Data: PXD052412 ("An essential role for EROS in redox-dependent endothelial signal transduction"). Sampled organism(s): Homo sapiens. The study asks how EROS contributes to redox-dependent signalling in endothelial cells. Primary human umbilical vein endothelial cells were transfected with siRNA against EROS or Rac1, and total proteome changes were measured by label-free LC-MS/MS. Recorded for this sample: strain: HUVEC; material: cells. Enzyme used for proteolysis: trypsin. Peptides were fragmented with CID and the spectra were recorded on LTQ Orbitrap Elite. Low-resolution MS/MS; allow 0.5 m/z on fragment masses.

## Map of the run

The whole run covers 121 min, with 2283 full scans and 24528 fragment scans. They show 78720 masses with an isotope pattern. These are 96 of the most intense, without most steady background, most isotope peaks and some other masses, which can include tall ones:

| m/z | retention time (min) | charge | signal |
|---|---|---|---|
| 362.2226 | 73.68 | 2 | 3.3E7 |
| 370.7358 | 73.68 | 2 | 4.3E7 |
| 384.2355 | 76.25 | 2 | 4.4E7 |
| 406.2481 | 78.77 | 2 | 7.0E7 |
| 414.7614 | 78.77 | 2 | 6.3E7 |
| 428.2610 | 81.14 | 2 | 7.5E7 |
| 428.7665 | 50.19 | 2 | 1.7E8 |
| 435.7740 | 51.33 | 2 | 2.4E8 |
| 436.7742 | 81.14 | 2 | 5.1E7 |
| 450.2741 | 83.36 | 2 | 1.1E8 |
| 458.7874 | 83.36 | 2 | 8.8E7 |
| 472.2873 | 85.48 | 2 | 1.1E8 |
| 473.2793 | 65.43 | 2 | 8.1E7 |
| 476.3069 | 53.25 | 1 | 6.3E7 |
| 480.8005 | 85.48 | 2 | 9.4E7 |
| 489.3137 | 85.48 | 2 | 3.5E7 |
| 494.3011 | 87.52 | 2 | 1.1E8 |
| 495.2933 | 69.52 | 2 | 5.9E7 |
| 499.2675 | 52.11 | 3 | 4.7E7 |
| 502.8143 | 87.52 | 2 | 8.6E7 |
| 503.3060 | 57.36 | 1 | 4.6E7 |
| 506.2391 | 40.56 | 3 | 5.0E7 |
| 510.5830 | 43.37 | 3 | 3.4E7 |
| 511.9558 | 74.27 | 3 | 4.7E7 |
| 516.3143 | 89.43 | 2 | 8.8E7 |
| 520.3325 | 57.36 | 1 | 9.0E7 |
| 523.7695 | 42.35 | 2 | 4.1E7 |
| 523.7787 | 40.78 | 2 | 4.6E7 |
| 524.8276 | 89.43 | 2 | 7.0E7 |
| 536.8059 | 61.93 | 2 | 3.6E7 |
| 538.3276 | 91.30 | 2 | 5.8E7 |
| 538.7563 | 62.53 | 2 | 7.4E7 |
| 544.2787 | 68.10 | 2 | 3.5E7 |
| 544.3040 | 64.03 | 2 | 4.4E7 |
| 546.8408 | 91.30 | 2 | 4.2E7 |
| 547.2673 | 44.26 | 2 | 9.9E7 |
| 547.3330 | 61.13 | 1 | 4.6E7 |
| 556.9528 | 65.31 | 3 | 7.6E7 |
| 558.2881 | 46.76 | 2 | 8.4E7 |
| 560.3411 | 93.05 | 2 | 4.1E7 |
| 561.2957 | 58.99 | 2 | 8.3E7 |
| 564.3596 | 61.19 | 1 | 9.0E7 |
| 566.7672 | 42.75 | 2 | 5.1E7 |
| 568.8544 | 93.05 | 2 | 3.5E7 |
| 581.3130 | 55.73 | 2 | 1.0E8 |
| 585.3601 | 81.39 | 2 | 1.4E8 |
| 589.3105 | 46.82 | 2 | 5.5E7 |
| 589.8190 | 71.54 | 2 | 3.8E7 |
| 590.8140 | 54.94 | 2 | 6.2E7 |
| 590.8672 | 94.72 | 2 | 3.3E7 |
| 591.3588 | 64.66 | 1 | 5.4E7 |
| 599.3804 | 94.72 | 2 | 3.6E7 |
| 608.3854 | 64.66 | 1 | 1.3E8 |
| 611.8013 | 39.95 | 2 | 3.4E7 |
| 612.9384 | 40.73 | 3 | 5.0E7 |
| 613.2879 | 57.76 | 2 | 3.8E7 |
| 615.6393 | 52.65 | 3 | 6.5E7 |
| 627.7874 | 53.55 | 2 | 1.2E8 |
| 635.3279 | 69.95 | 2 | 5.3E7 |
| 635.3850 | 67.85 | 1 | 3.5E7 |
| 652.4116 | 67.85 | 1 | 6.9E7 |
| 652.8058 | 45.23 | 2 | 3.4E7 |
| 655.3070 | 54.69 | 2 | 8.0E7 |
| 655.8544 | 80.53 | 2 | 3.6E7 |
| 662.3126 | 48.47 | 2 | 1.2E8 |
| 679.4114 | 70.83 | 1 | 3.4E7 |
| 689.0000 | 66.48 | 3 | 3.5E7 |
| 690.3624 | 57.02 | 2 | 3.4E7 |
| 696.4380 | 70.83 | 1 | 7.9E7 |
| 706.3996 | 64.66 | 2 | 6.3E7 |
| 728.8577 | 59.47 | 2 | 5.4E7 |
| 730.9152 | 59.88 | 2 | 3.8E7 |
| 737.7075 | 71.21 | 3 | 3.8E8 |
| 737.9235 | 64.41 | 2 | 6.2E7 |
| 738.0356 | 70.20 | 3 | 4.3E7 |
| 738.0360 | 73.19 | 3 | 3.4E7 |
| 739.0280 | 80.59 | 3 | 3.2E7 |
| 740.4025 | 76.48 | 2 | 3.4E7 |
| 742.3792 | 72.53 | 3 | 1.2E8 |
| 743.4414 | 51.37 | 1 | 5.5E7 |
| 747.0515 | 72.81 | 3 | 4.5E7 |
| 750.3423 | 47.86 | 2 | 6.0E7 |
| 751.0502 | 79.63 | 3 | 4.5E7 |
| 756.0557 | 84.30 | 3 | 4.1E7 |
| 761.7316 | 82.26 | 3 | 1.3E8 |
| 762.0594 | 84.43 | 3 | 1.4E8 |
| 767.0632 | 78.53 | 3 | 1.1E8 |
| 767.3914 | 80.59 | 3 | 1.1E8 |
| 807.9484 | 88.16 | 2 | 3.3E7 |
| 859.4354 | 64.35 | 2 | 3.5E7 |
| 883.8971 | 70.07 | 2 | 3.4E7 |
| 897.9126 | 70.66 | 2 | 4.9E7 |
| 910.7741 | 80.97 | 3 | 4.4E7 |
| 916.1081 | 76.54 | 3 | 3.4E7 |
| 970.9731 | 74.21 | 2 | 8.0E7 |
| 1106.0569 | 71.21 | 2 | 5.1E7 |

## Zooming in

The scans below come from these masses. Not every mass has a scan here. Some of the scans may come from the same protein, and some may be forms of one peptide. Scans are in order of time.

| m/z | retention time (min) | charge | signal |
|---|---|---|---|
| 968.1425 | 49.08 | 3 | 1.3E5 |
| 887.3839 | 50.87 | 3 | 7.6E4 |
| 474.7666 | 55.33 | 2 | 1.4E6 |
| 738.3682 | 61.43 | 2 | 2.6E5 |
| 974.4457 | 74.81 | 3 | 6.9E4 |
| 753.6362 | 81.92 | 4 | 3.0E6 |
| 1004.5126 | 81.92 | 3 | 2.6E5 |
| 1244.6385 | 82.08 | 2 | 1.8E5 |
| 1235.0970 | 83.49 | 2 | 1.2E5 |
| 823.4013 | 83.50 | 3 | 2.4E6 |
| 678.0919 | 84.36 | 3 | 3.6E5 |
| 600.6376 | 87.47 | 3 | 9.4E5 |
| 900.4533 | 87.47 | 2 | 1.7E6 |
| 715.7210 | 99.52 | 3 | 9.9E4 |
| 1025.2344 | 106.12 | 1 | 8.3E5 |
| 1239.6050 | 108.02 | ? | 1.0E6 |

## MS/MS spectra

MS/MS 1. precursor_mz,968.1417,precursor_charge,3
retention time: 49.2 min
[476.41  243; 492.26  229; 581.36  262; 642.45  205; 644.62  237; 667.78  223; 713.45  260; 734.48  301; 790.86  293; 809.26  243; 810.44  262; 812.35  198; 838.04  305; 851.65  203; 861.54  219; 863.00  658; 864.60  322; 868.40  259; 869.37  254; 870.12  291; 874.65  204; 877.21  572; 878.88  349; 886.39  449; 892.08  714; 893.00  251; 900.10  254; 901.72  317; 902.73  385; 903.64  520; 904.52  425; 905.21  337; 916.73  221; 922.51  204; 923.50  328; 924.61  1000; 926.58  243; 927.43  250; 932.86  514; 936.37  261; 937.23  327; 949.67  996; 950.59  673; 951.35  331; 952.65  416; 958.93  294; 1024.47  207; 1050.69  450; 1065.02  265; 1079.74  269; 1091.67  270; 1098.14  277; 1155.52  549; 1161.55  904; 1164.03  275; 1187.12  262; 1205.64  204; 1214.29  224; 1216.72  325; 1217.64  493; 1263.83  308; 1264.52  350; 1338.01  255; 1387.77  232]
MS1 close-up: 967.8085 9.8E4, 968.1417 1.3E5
Peak annotations: 476.41 is y4; 903.64 is y8; 1050.69 is y9 +F; 1161.55 is y20(2+); 863.00 is y22(3+) +HQ; 892.08 is y23(3+) +S; 581.36 is b5; 877.21 is b15(2+); 926.58 is b16(2+) +V; 1164.03 is b20(2+)
Leading candidate: MPSHQGAEQQQQQHHVFISQVVTEK picked at isotope +1
Probability: 35%
Could also be: another sequence or form (confidence 65%)
Source protein: Protein transport protein Sec31A (SEC31A, O94979), if the peptide is right

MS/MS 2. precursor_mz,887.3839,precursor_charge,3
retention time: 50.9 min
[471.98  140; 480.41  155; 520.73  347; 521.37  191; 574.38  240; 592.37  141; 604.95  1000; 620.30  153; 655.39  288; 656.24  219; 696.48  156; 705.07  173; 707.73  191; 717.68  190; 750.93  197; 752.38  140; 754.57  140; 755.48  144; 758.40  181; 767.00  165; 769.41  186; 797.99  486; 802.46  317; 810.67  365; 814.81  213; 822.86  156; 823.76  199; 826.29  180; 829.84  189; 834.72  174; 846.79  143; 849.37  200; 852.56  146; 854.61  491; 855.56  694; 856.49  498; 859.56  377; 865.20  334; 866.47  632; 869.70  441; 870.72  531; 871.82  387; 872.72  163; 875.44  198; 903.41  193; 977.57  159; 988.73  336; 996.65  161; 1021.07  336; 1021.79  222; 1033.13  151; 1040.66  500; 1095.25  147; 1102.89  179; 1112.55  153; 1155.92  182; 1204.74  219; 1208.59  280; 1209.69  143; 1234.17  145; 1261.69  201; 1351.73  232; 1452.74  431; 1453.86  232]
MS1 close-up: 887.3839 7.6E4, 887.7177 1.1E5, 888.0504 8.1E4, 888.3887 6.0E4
Peak annotations: 574.38 is y5; 1040.66 is y9; 520.73 is y9(2+); 1208.59 is y11 +PA; 604.95 is y11(2+); 655.39 is y12(2+) +T; 1021.07 is y19(2+); 620.30 is b6; 875.44 is b9 +PGT; 1204.74 is b12 +DDV; 1351.73 is b13 +F; 1452.74 is b14 +T; 859.56 is b17(2+) +PAP; 758.40 is y7-98; 592.37 is a6; 854.61 is precursor-98(3+); 1209.69 is y11 isotope; 1453.86 is b14 isotope
Leading candidate: SKETSSPGTDDVFTPAPSDS(ph)PSSQR
Probability: 80%
Could also be: SKETSSPGTDDVFTPAPS(ph)DSPSSQR (confidence 5%); another sequence or form (confidence 15%)
Localization is not certain.
Source protein: Sodium/hydrogen exchanger 1 (SLC9A1, P19634)

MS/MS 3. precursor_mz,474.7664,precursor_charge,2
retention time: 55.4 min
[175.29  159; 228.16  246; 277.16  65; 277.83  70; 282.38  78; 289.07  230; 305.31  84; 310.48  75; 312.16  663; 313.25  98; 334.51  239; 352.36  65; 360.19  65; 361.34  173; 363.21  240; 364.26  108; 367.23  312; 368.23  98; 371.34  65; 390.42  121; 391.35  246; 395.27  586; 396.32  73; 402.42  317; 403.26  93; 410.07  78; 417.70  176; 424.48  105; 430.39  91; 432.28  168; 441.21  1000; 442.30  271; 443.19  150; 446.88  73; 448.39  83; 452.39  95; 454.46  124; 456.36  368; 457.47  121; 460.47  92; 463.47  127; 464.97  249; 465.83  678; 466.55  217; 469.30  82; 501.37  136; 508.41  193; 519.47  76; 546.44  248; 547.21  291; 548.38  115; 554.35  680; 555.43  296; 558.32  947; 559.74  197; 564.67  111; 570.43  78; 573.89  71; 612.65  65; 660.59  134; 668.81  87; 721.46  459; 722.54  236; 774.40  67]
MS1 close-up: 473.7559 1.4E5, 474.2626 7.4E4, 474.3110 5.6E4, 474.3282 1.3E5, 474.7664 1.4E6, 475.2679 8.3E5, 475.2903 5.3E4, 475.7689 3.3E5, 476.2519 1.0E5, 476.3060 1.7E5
Peak annotations: 175.29 is y1 +R; 289.07 is y2 +N; 402.42 is y3 +L; 501.37 is y4 +V; 558.32 is y5 +G; 721.46 is y6 +Y; 361.34 is y6(2+); 228.16 is b3 +GGI; 391.35 is b4 +Y; 448.39 is b5 +G; 547.21 is b6 +V; 660.59 is b7 +L; 774.40 is b8 +N; 465.83 is precursor-18(2+); 403.26 is y3 isotope; 548.38 is b6 isotope; 722.54 is y6 isotope
Leading candidate: GGIYGVLNR
Probability: 99%
Source protein: Elongation factor 2 (EEF2, P13639)

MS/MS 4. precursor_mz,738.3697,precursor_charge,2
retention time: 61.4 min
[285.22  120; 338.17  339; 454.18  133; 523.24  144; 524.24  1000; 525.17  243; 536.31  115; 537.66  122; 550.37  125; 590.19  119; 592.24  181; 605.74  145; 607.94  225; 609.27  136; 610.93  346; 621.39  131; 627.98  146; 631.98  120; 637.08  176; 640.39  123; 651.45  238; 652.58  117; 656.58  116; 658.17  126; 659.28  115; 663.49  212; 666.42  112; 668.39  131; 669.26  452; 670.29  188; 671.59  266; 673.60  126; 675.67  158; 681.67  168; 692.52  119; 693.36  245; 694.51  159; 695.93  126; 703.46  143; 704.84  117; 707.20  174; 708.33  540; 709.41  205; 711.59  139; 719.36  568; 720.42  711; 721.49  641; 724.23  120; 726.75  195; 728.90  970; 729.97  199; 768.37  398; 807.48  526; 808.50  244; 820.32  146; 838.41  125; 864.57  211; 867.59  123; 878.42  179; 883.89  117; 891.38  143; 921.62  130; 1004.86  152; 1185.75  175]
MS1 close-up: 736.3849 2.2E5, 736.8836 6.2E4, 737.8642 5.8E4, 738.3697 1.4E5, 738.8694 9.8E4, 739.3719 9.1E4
Peak annotations: 454.18 is y4; 669.26 is y7 +GGT; 768.37 is y8 +V; 285.22 is b2 +FH; 609.27 is b5 +PNL; 708.33 is b6 +V; 807.48 is b7 +V; 864.57 is b8 +G; 921.62 is b9 +G; 1185.75 is b11 +TY; 592.24 is b5-17; 728.90 is precursor-18(2+); 670.29 is y7 isotope; 709.41 is b6 isotope; 808.50 is b7 isotope
Leading candidate: FHPNLVVGGTYSGQ
Probability: 99%
Source protein: Cytoplasmic dynein 1 intermediate chain 2 (DYNC1I2, Q13409) (or a close relative)

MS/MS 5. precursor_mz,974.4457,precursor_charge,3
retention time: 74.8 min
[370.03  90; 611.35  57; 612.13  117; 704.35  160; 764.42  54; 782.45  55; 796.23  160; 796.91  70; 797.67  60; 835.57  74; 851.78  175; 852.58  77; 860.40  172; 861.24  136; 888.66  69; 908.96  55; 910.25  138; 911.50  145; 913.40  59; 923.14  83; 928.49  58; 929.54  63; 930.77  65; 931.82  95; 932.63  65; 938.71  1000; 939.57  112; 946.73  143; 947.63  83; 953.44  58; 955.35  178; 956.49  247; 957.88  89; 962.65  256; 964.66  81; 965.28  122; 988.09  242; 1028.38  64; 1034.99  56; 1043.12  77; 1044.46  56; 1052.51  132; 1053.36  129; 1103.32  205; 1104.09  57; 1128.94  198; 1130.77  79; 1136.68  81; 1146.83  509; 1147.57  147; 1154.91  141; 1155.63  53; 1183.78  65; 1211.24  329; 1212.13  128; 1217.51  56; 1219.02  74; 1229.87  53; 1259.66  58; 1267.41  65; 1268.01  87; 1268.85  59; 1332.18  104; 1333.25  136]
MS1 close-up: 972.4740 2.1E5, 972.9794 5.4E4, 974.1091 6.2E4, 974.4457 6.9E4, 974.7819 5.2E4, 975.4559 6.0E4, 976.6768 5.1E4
Peak annotations: 704.35 is y6; 835.57 is y7 +M; 796.23 is y15(2+); 860.40 is y16(2+) +Q; 910.25 is y17(2+) +V; 938.71 is y18(2+) +G; 988.09 is y19(2+) +V; 1052.51 is y20(2+) +E; 1103.32 is y21(2+) +T; 1146.83 is y22(2+) +S; 1211.24 is y23(2+) +E; 1268.01 is y24(2+) +L; 1332.18 is y25(2+) +E; 888.66 is y25(3+); 931.82 is y26(3+) +E; 955.35 is y8-17; 370.03 is b3-17; 611.35 is b5-18; 928.49 is b8-18; 1028.38 is b9-17
Leading candidate: QEELESTEVGVQGGAFEGTHMGPFVER picked at isotope +1
Probability: 50%
Could also be: Q(deam)EELESTEVGVQGGAFEGTHMGPFVER (confidence 20%); QEELESTEVGVQ(deam)GGAFEGTHMGPFVER (confidence 15%); another sequence or form (confidence 15%)
Source protein: EH domain-containing protein 2 (EHD2, Q9NZN4)

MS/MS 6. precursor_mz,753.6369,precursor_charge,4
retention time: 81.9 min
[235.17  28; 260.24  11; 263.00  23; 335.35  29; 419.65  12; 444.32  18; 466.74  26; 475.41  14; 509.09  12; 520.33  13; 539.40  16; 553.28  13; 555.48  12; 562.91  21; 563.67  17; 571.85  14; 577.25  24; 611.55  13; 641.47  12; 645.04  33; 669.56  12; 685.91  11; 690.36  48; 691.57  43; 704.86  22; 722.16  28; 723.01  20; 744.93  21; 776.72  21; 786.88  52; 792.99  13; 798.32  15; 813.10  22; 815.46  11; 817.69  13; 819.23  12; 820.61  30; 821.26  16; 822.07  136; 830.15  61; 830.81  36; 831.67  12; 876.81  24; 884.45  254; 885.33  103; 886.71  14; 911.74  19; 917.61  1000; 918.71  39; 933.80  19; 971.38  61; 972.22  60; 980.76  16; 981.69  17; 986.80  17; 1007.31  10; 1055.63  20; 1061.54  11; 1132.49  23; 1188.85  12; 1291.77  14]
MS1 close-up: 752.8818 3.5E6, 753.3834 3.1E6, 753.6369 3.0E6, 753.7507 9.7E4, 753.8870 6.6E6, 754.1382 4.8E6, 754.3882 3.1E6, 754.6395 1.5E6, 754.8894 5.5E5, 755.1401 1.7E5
Peak annotations: 1132.49 is y10; 917.61 is y25(3+); 263.00 is b2 +VY; 235.17 is a2; 884.45 is b16(2+) or y24(3+)
Leading candidate: VYVYLQHPAGIEPTPTLTLTGHDEFGR
Probability: 90%
Source protein: Integrin alpha-5 (ITGA5, P08648)

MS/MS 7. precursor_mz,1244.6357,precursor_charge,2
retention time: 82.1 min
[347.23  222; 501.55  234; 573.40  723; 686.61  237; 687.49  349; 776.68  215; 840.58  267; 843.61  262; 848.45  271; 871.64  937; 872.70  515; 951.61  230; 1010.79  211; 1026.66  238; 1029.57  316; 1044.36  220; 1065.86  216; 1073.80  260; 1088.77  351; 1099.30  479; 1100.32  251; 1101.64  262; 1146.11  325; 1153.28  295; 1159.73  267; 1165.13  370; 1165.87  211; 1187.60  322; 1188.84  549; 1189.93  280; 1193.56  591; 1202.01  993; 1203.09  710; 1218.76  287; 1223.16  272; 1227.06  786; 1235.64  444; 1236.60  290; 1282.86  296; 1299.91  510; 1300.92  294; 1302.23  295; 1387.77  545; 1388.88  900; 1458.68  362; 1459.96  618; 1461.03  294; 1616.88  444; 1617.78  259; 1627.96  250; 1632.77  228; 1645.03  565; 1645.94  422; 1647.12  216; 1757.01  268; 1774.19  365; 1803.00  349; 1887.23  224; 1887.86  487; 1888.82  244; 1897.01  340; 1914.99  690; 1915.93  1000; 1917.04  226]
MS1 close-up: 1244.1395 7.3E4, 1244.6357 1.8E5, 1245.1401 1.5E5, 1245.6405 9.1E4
Peak annotations: 347.23 is y3 +VTK; 573.40 is y5 +PE; 686.61 is y6 +L; 871.64 is y8 +GK; 1188.84 is y11 +TTD; 1387.77 is y13 +AQ; 1458.68 is y14 +A; 1645.03 is y15 +W; 1774.19 is y16 +E; 1887.86 is y17 +N; 1165.13 is y21(2+); 843.61 is b8; 1029.57 is b9 +W; 1299.91 is b12 +AAQ; 1616.88 is b15 +TTD; 1914.99 is b18 +GKL; 1627.96 is y15-17; 1757.01 is y16-17; 1282.86 is b12-17; 1897.01 is b18-18; 872.70 is y8 isotope; 1189.93 is y11 isotope; 1300.92 is b12 isotope; 1617.78 is b15 isotope; 1645.94 is y15 isotope; 1888.82 is y17 isotope; 1915.93 is b18 isotope
Leading candidate: SALQSINEWAAQTTDGKLPEVTK picked at isotope +1
Probability: 85%
Could also be: another sequence or form (confidence 15%)
Source protein: Serpin H1 (SERPINH1, P50454)

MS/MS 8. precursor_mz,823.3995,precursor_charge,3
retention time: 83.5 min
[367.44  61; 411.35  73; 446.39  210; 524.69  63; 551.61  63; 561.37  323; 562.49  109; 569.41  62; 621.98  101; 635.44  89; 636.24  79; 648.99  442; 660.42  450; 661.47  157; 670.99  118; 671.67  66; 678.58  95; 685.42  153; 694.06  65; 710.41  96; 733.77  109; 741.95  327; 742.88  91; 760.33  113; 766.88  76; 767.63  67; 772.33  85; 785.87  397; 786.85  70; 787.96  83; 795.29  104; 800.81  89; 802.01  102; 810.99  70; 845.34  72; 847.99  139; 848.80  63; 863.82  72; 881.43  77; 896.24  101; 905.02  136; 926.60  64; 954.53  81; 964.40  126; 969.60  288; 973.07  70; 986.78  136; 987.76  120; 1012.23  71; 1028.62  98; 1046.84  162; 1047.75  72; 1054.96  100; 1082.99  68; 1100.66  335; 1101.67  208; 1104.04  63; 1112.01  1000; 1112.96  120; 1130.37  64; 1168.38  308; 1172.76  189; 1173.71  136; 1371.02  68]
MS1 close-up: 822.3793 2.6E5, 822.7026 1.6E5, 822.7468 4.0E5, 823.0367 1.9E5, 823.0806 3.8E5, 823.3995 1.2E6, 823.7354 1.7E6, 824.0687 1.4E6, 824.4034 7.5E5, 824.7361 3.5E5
Peak annotations: 446.39 is y4; 561.37 is y5 +D; 660.42 is y6 +V; 1100.66 is y9 +NYY; 648.99 is y11(2+) +PV; 1112.01 is y20(2+); 1172.76 is b11; 741.95 is b14(2+) +PVN; 905.02 is b16(2+) +YY; 954.53 is b17(2+) +V; 1012.23 is b18(2+) +D; 896.24 is b16-18(2+); 635.44 is b12(2+) or a6; 562.49 is y5 isotope; 661.47 is y6 isotope; 1101.67 is y9 isotope; 1173.71 is b11 isotope
Leading candidate: FVDGLMIHSGDPVNYYVDTAVR
Probability: 90%
Source protein: Small ribosomal subunit protein uS3 (RPS3, P23396)

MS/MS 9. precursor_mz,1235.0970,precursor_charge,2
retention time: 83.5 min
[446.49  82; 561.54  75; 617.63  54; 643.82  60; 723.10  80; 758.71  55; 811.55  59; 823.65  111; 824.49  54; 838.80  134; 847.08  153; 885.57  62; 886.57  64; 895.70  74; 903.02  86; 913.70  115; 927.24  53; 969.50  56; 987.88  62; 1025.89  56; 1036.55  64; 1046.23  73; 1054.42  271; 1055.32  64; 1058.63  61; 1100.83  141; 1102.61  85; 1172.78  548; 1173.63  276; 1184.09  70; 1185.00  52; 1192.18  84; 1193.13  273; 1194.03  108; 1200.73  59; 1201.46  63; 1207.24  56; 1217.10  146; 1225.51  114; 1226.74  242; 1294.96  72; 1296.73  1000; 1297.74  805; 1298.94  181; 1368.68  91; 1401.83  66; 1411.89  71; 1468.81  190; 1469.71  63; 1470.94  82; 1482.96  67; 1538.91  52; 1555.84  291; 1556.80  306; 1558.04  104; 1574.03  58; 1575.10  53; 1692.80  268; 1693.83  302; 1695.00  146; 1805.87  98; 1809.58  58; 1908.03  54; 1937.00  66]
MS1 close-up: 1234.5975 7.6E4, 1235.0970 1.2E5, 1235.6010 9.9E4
Peak annotations: 446.49 is y4; 561.54 is y5 +D; 823.65 is y7 +YV; 1100.83 is y9 +NY; 1296.73 is y11 +PV; 1411.89 is y12 +D; 1468.81 is y13 +G; 1555.84 is y14 +S; 1692.80 is y15 +H; 847.08 is y15(2+); 1805.87 is y16 +I; 1937.00 is y17 +M; 1025.89 is y18(2+) +L; 1054.42 is y19(2+) +G; 913.70 is b8; 1172.78 is b11 +SGD; 1368.68 is b13 +PV; 1482.96 is b14 +N; 1908.03 is b17 +YYV; 1538.91 is y14-17; 1102.61 is y20-18(2+); 895.70 is b8-18; 885.57 is a8; 1225.51 is precursor-18(2+); 824.49 is y7 isotope; 1173.63 is b11 isotope; 1297.74 is y11 isotope; 1469.71 is y13 isotope; 1556.80 is y14 isotope; 1693.83 is y15 isotope
Leading candidate: FVDGLMIHSGDPVNYYVDTAVR picked at isotope +1
Probability: 90%
Source protein: Small ribosomal subunit protein uS3 (RPS3, P23396)

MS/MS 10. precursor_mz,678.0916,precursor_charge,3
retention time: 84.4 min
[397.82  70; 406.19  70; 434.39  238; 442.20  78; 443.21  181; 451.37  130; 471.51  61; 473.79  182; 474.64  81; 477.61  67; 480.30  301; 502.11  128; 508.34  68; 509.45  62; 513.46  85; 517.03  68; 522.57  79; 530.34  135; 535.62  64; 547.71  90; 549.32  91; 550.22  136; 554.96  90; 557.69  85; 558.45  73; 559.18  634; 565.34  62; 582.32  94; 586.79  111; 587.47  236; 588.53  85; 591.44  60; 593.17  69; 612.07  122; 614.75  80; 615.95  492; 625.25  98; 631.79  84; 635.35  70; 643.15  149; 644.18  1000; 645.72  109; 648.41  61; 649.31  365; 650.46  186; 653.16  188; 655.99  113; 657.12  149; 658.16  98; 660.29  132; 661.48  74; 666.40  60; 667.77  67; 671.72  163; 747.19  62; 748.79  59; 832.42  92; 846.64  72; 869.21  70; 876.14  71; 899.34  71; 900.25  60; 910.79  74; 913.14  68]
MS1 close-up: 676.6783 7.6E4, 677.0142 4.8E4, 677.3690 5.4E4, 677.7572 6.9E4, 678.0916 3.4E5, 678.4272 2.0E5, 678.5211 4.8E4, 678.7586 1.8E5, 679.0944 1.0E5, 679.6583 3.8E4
Peak annotations: no assignments
Leading candidate: unknown

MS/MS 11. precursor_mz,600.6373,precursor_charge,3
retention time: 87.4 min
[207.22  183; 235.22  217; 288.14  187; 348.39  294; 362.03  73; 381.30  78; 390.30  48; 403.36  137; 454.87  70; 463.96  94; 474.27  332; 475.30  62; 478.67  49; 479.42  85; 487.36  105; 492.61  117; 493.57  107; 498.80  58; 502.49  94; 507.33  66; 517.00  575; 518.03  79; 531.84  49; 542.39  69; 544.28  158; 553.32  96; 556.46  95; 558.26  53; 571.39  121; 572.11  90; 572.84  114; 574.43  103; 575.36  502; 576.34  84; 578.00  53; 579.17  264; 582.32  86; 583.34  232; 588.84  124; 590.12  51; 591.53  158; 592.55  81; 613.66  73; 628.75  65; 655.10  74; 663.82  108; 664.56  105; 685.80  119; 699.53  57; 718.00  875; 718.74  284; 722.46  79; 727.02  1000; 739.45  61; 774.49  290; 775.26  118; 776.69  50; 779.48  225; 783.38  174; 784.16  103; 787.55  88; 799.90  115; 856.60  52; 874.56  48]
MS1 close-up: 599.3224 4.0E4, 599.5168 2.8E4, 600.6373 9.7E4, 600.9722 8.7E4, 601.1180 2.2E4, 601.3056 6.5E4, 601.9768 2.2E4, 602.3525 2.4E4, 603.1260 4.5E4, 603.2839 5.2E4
Peak annotations: 288.14 is y2 +LR; 403.36 is y3 +D; 474.27 is y4 +A; 575.36 is y5 +T; 722.46 is y6 +F; 779.48 is y7 +G; 390.30 is y7(2+); 463.96 is y8(2+) +F; 507.33 is y9(2+) +S; 572.11 is y10(2+) +E; 727.02 is y13(2+) +PVN; 783.38 is y14(2+) +L; 235.22 is b2 +AY; 348.39 is b3 +L; 544.28 is b5 +PV; 787.55 is b7 +NE; 874.56 is b8 +S; 663.82 is b12(2+); 699.53 is b13(2+) +A; 558.26 is y5-17; 718.00 is y13-18(2+); 502.49 is b9-18(2+); 207.22 is a2; 475.30 is y4 isotope; 576.34 is y5 isotope
Leading candidate: AYLPVNESFGFTADLR
Probability: 99%
Source protein: Elongation factor 2 (EEF2, P13639)

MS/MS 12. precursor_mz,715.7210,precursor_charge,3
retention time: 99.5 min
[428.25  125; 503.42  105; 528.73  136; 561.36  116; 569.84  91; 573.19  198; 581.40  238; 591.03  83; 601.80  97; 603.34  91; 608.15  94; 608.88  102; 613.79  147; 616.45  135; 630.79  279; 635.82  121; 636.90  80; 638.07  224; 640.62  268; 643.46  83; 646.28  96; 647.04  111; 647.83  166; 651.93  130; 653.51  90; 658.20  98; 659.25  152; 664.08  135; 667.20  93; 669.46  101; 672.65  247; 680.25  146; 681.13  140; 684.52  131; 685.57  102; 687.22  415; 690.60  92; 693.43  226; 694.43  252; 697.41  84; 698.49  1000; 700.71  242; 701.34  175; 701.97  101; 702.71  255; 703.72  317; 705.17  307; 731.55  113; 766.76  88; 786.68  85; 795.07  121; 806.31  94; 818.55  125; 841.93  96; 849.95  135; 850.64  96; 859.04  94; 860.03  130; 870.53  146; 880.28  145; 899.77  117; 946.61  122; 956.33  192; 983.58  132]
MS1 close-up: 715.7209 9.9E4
Peak annotations: 503.42 is y5; 616.45 is y6 +L; 731.55 is y7 +D; 818.55 is y8 +S; 946.61 is y9 +Q; 581.40 is y11(2+) +SQ; 638.07 is y12(2+) +L; 795.07 is y14(2+) +QW; 859.04 is y15(2+) +Q; 428.25 is b4; 870.53 is b7 +QQW; 983.58 is b8 +L; 664.08 is b11(2+) +SQQ; 698.49 is b12-18(2+); 849.95 is b15(2+) or y15-18(2+)
Leading candidate: SNLIQQWLSQQSDLGVISK picked at isotope +1
Probability: 90%
Source protein: CD109 antigen (CD109, Q6YHK3)

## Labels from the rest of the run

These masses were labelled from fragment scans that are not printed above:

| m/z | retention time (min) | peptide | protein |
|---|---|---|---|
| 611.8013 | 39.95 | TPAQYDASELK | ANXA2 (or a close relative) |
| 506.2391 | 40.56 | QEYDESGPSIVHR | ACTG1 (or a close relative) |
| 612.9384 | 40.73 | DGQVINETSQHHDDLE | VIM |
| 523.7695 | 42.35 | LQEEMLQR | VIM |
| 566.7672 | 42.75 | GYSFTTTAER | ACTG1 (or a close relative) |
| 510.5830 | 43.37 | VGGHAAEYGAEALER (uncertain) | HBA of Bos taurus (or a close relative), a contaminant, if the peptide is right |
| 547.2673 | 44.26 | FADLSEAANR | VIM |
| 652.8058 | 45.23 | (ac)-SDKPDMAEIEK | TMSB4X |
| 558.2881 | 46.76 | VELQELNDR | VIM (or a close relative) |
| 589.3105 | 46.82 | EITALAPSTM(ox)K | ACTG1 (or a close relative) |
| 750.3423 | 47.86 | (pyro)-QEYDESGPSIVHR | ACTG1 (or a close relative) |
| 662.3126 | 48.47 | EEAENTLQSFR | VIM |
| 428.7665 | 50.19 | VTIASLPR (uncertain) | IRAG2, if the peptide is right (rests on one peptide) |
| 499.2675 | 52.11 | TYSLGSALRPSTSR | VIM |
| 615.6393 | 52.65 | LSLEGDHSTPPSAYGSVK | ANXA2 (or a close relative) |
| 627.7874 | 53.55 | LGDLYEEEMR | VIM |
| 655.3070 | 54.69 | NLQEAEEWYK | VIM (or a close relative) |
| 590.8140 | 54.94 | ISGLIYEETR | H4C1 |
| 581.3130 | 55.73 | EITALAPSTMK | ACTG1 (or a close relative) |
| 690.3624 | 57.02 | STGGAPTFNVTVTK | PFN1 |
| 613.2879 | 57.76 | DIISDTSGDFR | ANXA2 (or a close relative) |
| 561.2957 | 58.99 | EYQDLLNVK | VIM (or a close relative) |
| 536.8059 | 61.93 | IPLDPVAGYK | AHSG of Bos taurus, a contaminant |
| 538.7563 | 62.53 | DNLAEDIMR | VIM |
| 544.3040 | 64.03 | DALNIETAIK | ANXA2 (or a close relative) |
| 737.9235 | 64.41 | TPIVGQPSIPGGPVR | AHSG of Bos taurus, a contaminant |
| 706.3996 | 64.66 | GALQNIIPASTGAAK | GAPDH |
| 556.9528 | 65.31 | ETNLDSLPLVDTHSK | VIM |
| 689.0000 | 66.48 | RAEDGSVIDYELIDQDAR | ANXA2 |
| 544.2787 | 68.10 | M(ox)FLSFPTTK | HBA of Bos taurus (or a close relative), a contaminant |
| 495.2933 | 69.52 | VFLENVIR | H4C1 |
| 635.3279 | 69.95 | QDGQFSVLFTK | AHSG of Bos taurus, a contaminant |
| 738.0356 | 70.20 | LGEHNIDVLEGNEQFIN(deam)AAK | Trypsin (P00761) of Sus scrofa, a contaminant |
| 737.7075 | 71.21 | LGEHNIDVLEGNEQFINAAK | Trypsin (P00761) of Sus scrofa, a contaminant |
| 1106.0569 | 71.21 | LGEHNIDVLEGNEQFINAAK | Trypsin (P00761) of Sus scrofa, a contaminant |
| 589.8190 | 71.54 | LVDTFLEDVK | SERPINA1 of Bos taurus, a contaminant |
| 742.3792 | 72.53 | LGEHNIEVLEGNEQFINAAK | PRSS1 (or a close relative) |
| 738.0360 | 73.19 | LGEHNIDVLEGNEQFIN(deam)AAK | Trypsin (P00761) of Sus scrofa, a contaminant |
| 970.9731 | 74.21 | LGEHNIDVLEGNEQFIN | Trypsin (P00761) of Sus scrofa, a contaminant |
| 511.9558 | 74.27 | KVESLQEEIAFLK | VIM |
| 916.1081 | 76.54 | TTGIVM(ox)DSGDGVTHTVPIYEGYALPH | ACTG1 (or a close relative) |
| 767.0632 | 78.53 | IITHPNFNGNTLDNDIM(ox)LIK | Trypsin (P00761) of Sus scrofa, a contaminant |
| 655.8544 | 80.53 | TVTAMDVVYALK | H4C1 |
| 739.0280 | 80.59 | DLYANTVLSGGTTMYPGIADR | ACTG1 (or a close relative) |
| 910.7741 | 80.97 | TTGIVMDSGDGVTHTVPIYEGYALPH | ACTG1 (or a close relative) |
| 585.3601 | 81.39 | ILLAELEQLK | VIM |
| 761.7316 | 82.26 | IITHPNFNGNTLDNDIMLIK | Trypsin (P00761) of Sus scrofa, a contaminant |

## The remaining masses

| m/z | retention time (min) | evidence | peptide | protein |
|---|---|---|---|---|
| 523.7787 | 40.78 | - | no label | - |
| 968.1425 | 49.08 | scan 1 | MPSHQGAEQQQQQHHVFISQVVTEK picked at isotope +1 (only a guess) | SEC31A, if the peptide is right |
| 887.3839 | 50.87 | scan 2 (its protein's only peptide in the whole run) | SKETSSPGTDDVFTPAPSDS(ph)PSSQR (site uncertain) | SLC9A1 (rests on one peptide) |
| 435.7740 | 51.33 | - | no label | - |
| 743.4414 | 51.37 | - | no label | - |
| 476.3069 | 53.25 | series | probably an ethoxylated polymer, in a series with steps of C2H4O | - |
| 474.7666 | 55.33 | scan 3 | GGIYGVLNR | EEF2 |
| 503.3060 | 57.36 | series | probably an ethoxylated polymer, in a series with steps of C2H4O | - |
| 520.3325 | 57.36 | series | probably an ethoxylated polymer, in a series with steps of C2H4O | - |
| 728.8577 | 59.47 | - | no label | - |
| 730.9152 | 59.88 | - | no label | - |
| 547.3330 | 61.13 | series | probably an ethoxylated polymer, in a series with steps of C2H4O | - |
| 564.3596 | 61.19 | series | probably an ethoxylated polymer, in a series with steps of C2H4O | - |
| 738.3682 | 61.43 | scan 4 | FHPNLVVGGTYSGQ | DYNC1I2 (or a close relative) |
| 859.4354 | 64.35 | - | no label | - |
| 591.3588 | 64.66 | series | probably an ethoxylated polymer, in a series with steps of C2H4O | - |
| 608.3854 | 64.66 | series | probably an ethoxylated polymer, in a series with steps of C2H4O | - |
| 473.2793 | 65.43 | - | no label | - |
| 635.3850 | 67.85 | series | probably an ethoxylated polymer, in a series with steps of C2H4O | - |
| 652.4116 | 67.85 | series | probably an ethoxylated polymer, in a series with steps of C2H4O | - |
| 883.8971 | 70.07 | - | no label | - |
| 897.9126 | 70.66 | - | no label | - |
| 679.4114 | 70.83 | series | probably an ethoxylated polymer, in a series with steps of C2H4O | - |
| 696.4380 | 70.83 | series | probably an ethoxylated polymer, in a series with steps of C2H4O | - |
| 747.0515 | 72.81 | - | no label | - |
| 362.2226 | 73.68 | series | probably an ethoxylated polymer, in a series with steps of C2H4O | - |
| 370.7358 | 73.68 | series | probably an ethoxylated polymer, in a series with steps of C2H4O | - |
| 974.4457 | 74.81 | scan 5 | QEELESTEVGVQGGAFEGTHMGPFVER picked at isotope +1 (modification uncertain) | EHD2 |
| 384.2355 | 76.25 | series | probably an ethoxylated polymer, in a series with steps of C2H4O | - |
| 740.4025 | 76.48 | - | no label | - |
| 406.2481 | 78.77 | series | probably an ethoxylated polymer, in a series with steps of C2H4O | - |
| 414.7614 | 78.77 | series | probably an ethoxylated polymer, in a series with steps of C2H4O | - |
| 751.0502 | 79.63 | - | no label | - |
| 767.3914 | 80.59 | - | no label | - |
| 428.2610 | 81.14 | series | probably an ethoxylated polymer, in a series with steps of C2H4O | - |
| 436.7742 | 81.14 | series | probably an ethoxylated polymer, in a series with steps of C2H4O | - |
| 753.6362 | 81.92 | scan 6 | VYVYLQHPAGIEPTPTLTLTGHDEFGR | ITGA5 |
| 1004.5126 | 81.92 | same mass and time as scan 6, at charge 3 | VYVYLQHPAGIEPTPTLTLTGHDEFGR | ITGA5 |
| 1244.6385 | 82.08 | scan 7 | SALQSINEWAAQTTDGKLPEVTK picked at isotope +1 | SERPINH1 |
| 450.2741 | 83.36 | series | probably an ethoxylated polymer, in a series with steps of C2H4O | - |
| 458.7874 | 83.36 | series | probably an ethoxylated polymer, in a series with steps of C2H4O | - |
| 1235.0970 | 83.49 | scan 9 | FVDGLMIHSGDPVNYYVDTAVR picked at isotope +1 | RPS3 |
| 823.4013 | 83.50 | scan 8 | FVDGLMIHSGDPVNYYVDTAVR | RPS3 |
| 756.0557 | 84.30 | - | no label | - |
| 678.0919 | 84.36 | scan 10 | no label | - |
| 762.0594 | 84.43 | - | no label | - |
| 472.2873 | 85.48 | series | probably an ethoxylated polymer, in a series with steps of C2H4O | - |
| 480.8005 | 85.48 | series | probably an ethoxylated polymer, in a series with steps of C2H4O | - |
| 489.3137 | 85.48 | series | probably an ethoxylated polymer, in a series with steps of C2H4O | - |
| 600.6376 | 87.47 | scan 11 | AYLPVNESFGFTADLR | EEF2 |
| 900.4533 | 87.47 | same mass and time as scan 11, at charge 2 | AYLPVNESFGFTADLR | EEF2 |
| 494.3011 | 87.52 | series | probably an ethoxylated polymer, in a series with steps of C2H4O | - |
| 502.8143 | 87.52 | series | probably an ethoxylated polymer, in a series with steps of C2H4O | - |
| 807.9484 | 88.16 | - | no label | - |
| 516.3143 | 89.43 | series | probably an ethoxylated polymer, in a series with steps of C2H4O | - |
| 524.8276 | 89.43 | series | probably an ethoxylated polymer, in a series with steps of C2H4O | - |
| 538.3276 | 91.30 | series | probably an ethoxylated polymer, in a series with steps of C2H4O | - |
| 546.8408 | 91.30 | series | probably an ethoxylated polymer, in a series with steps of C2H4O | - |
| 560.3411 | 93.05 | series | probably an ethoxylated polymer, in a series with steps of C2H4O | - |
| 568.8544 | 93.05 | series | probably an ethoxylated polymer, in a series with steps of C2H4O | - |
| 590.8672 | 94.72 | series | probably an ethoxylated polymer, in a series with steps of C2H4O | - |
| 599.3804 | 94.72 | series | probably an ethoxylated polymer, in a series with steps of C2H4O | - |
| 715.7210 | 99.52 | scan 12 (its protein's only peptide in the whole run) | SNLIQQWLSQQSDLGVISK picked at isotope +1 | CD109 (rests on one peptide) |
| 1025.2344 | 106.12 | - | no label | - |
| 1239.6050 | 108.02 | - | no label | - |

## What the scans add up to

- Scans 3 and 11: 2 peptides of Elongation factor 2 (EEF2, P13639). These scans cover residues 757-765 and 786-801 of its 858 residues.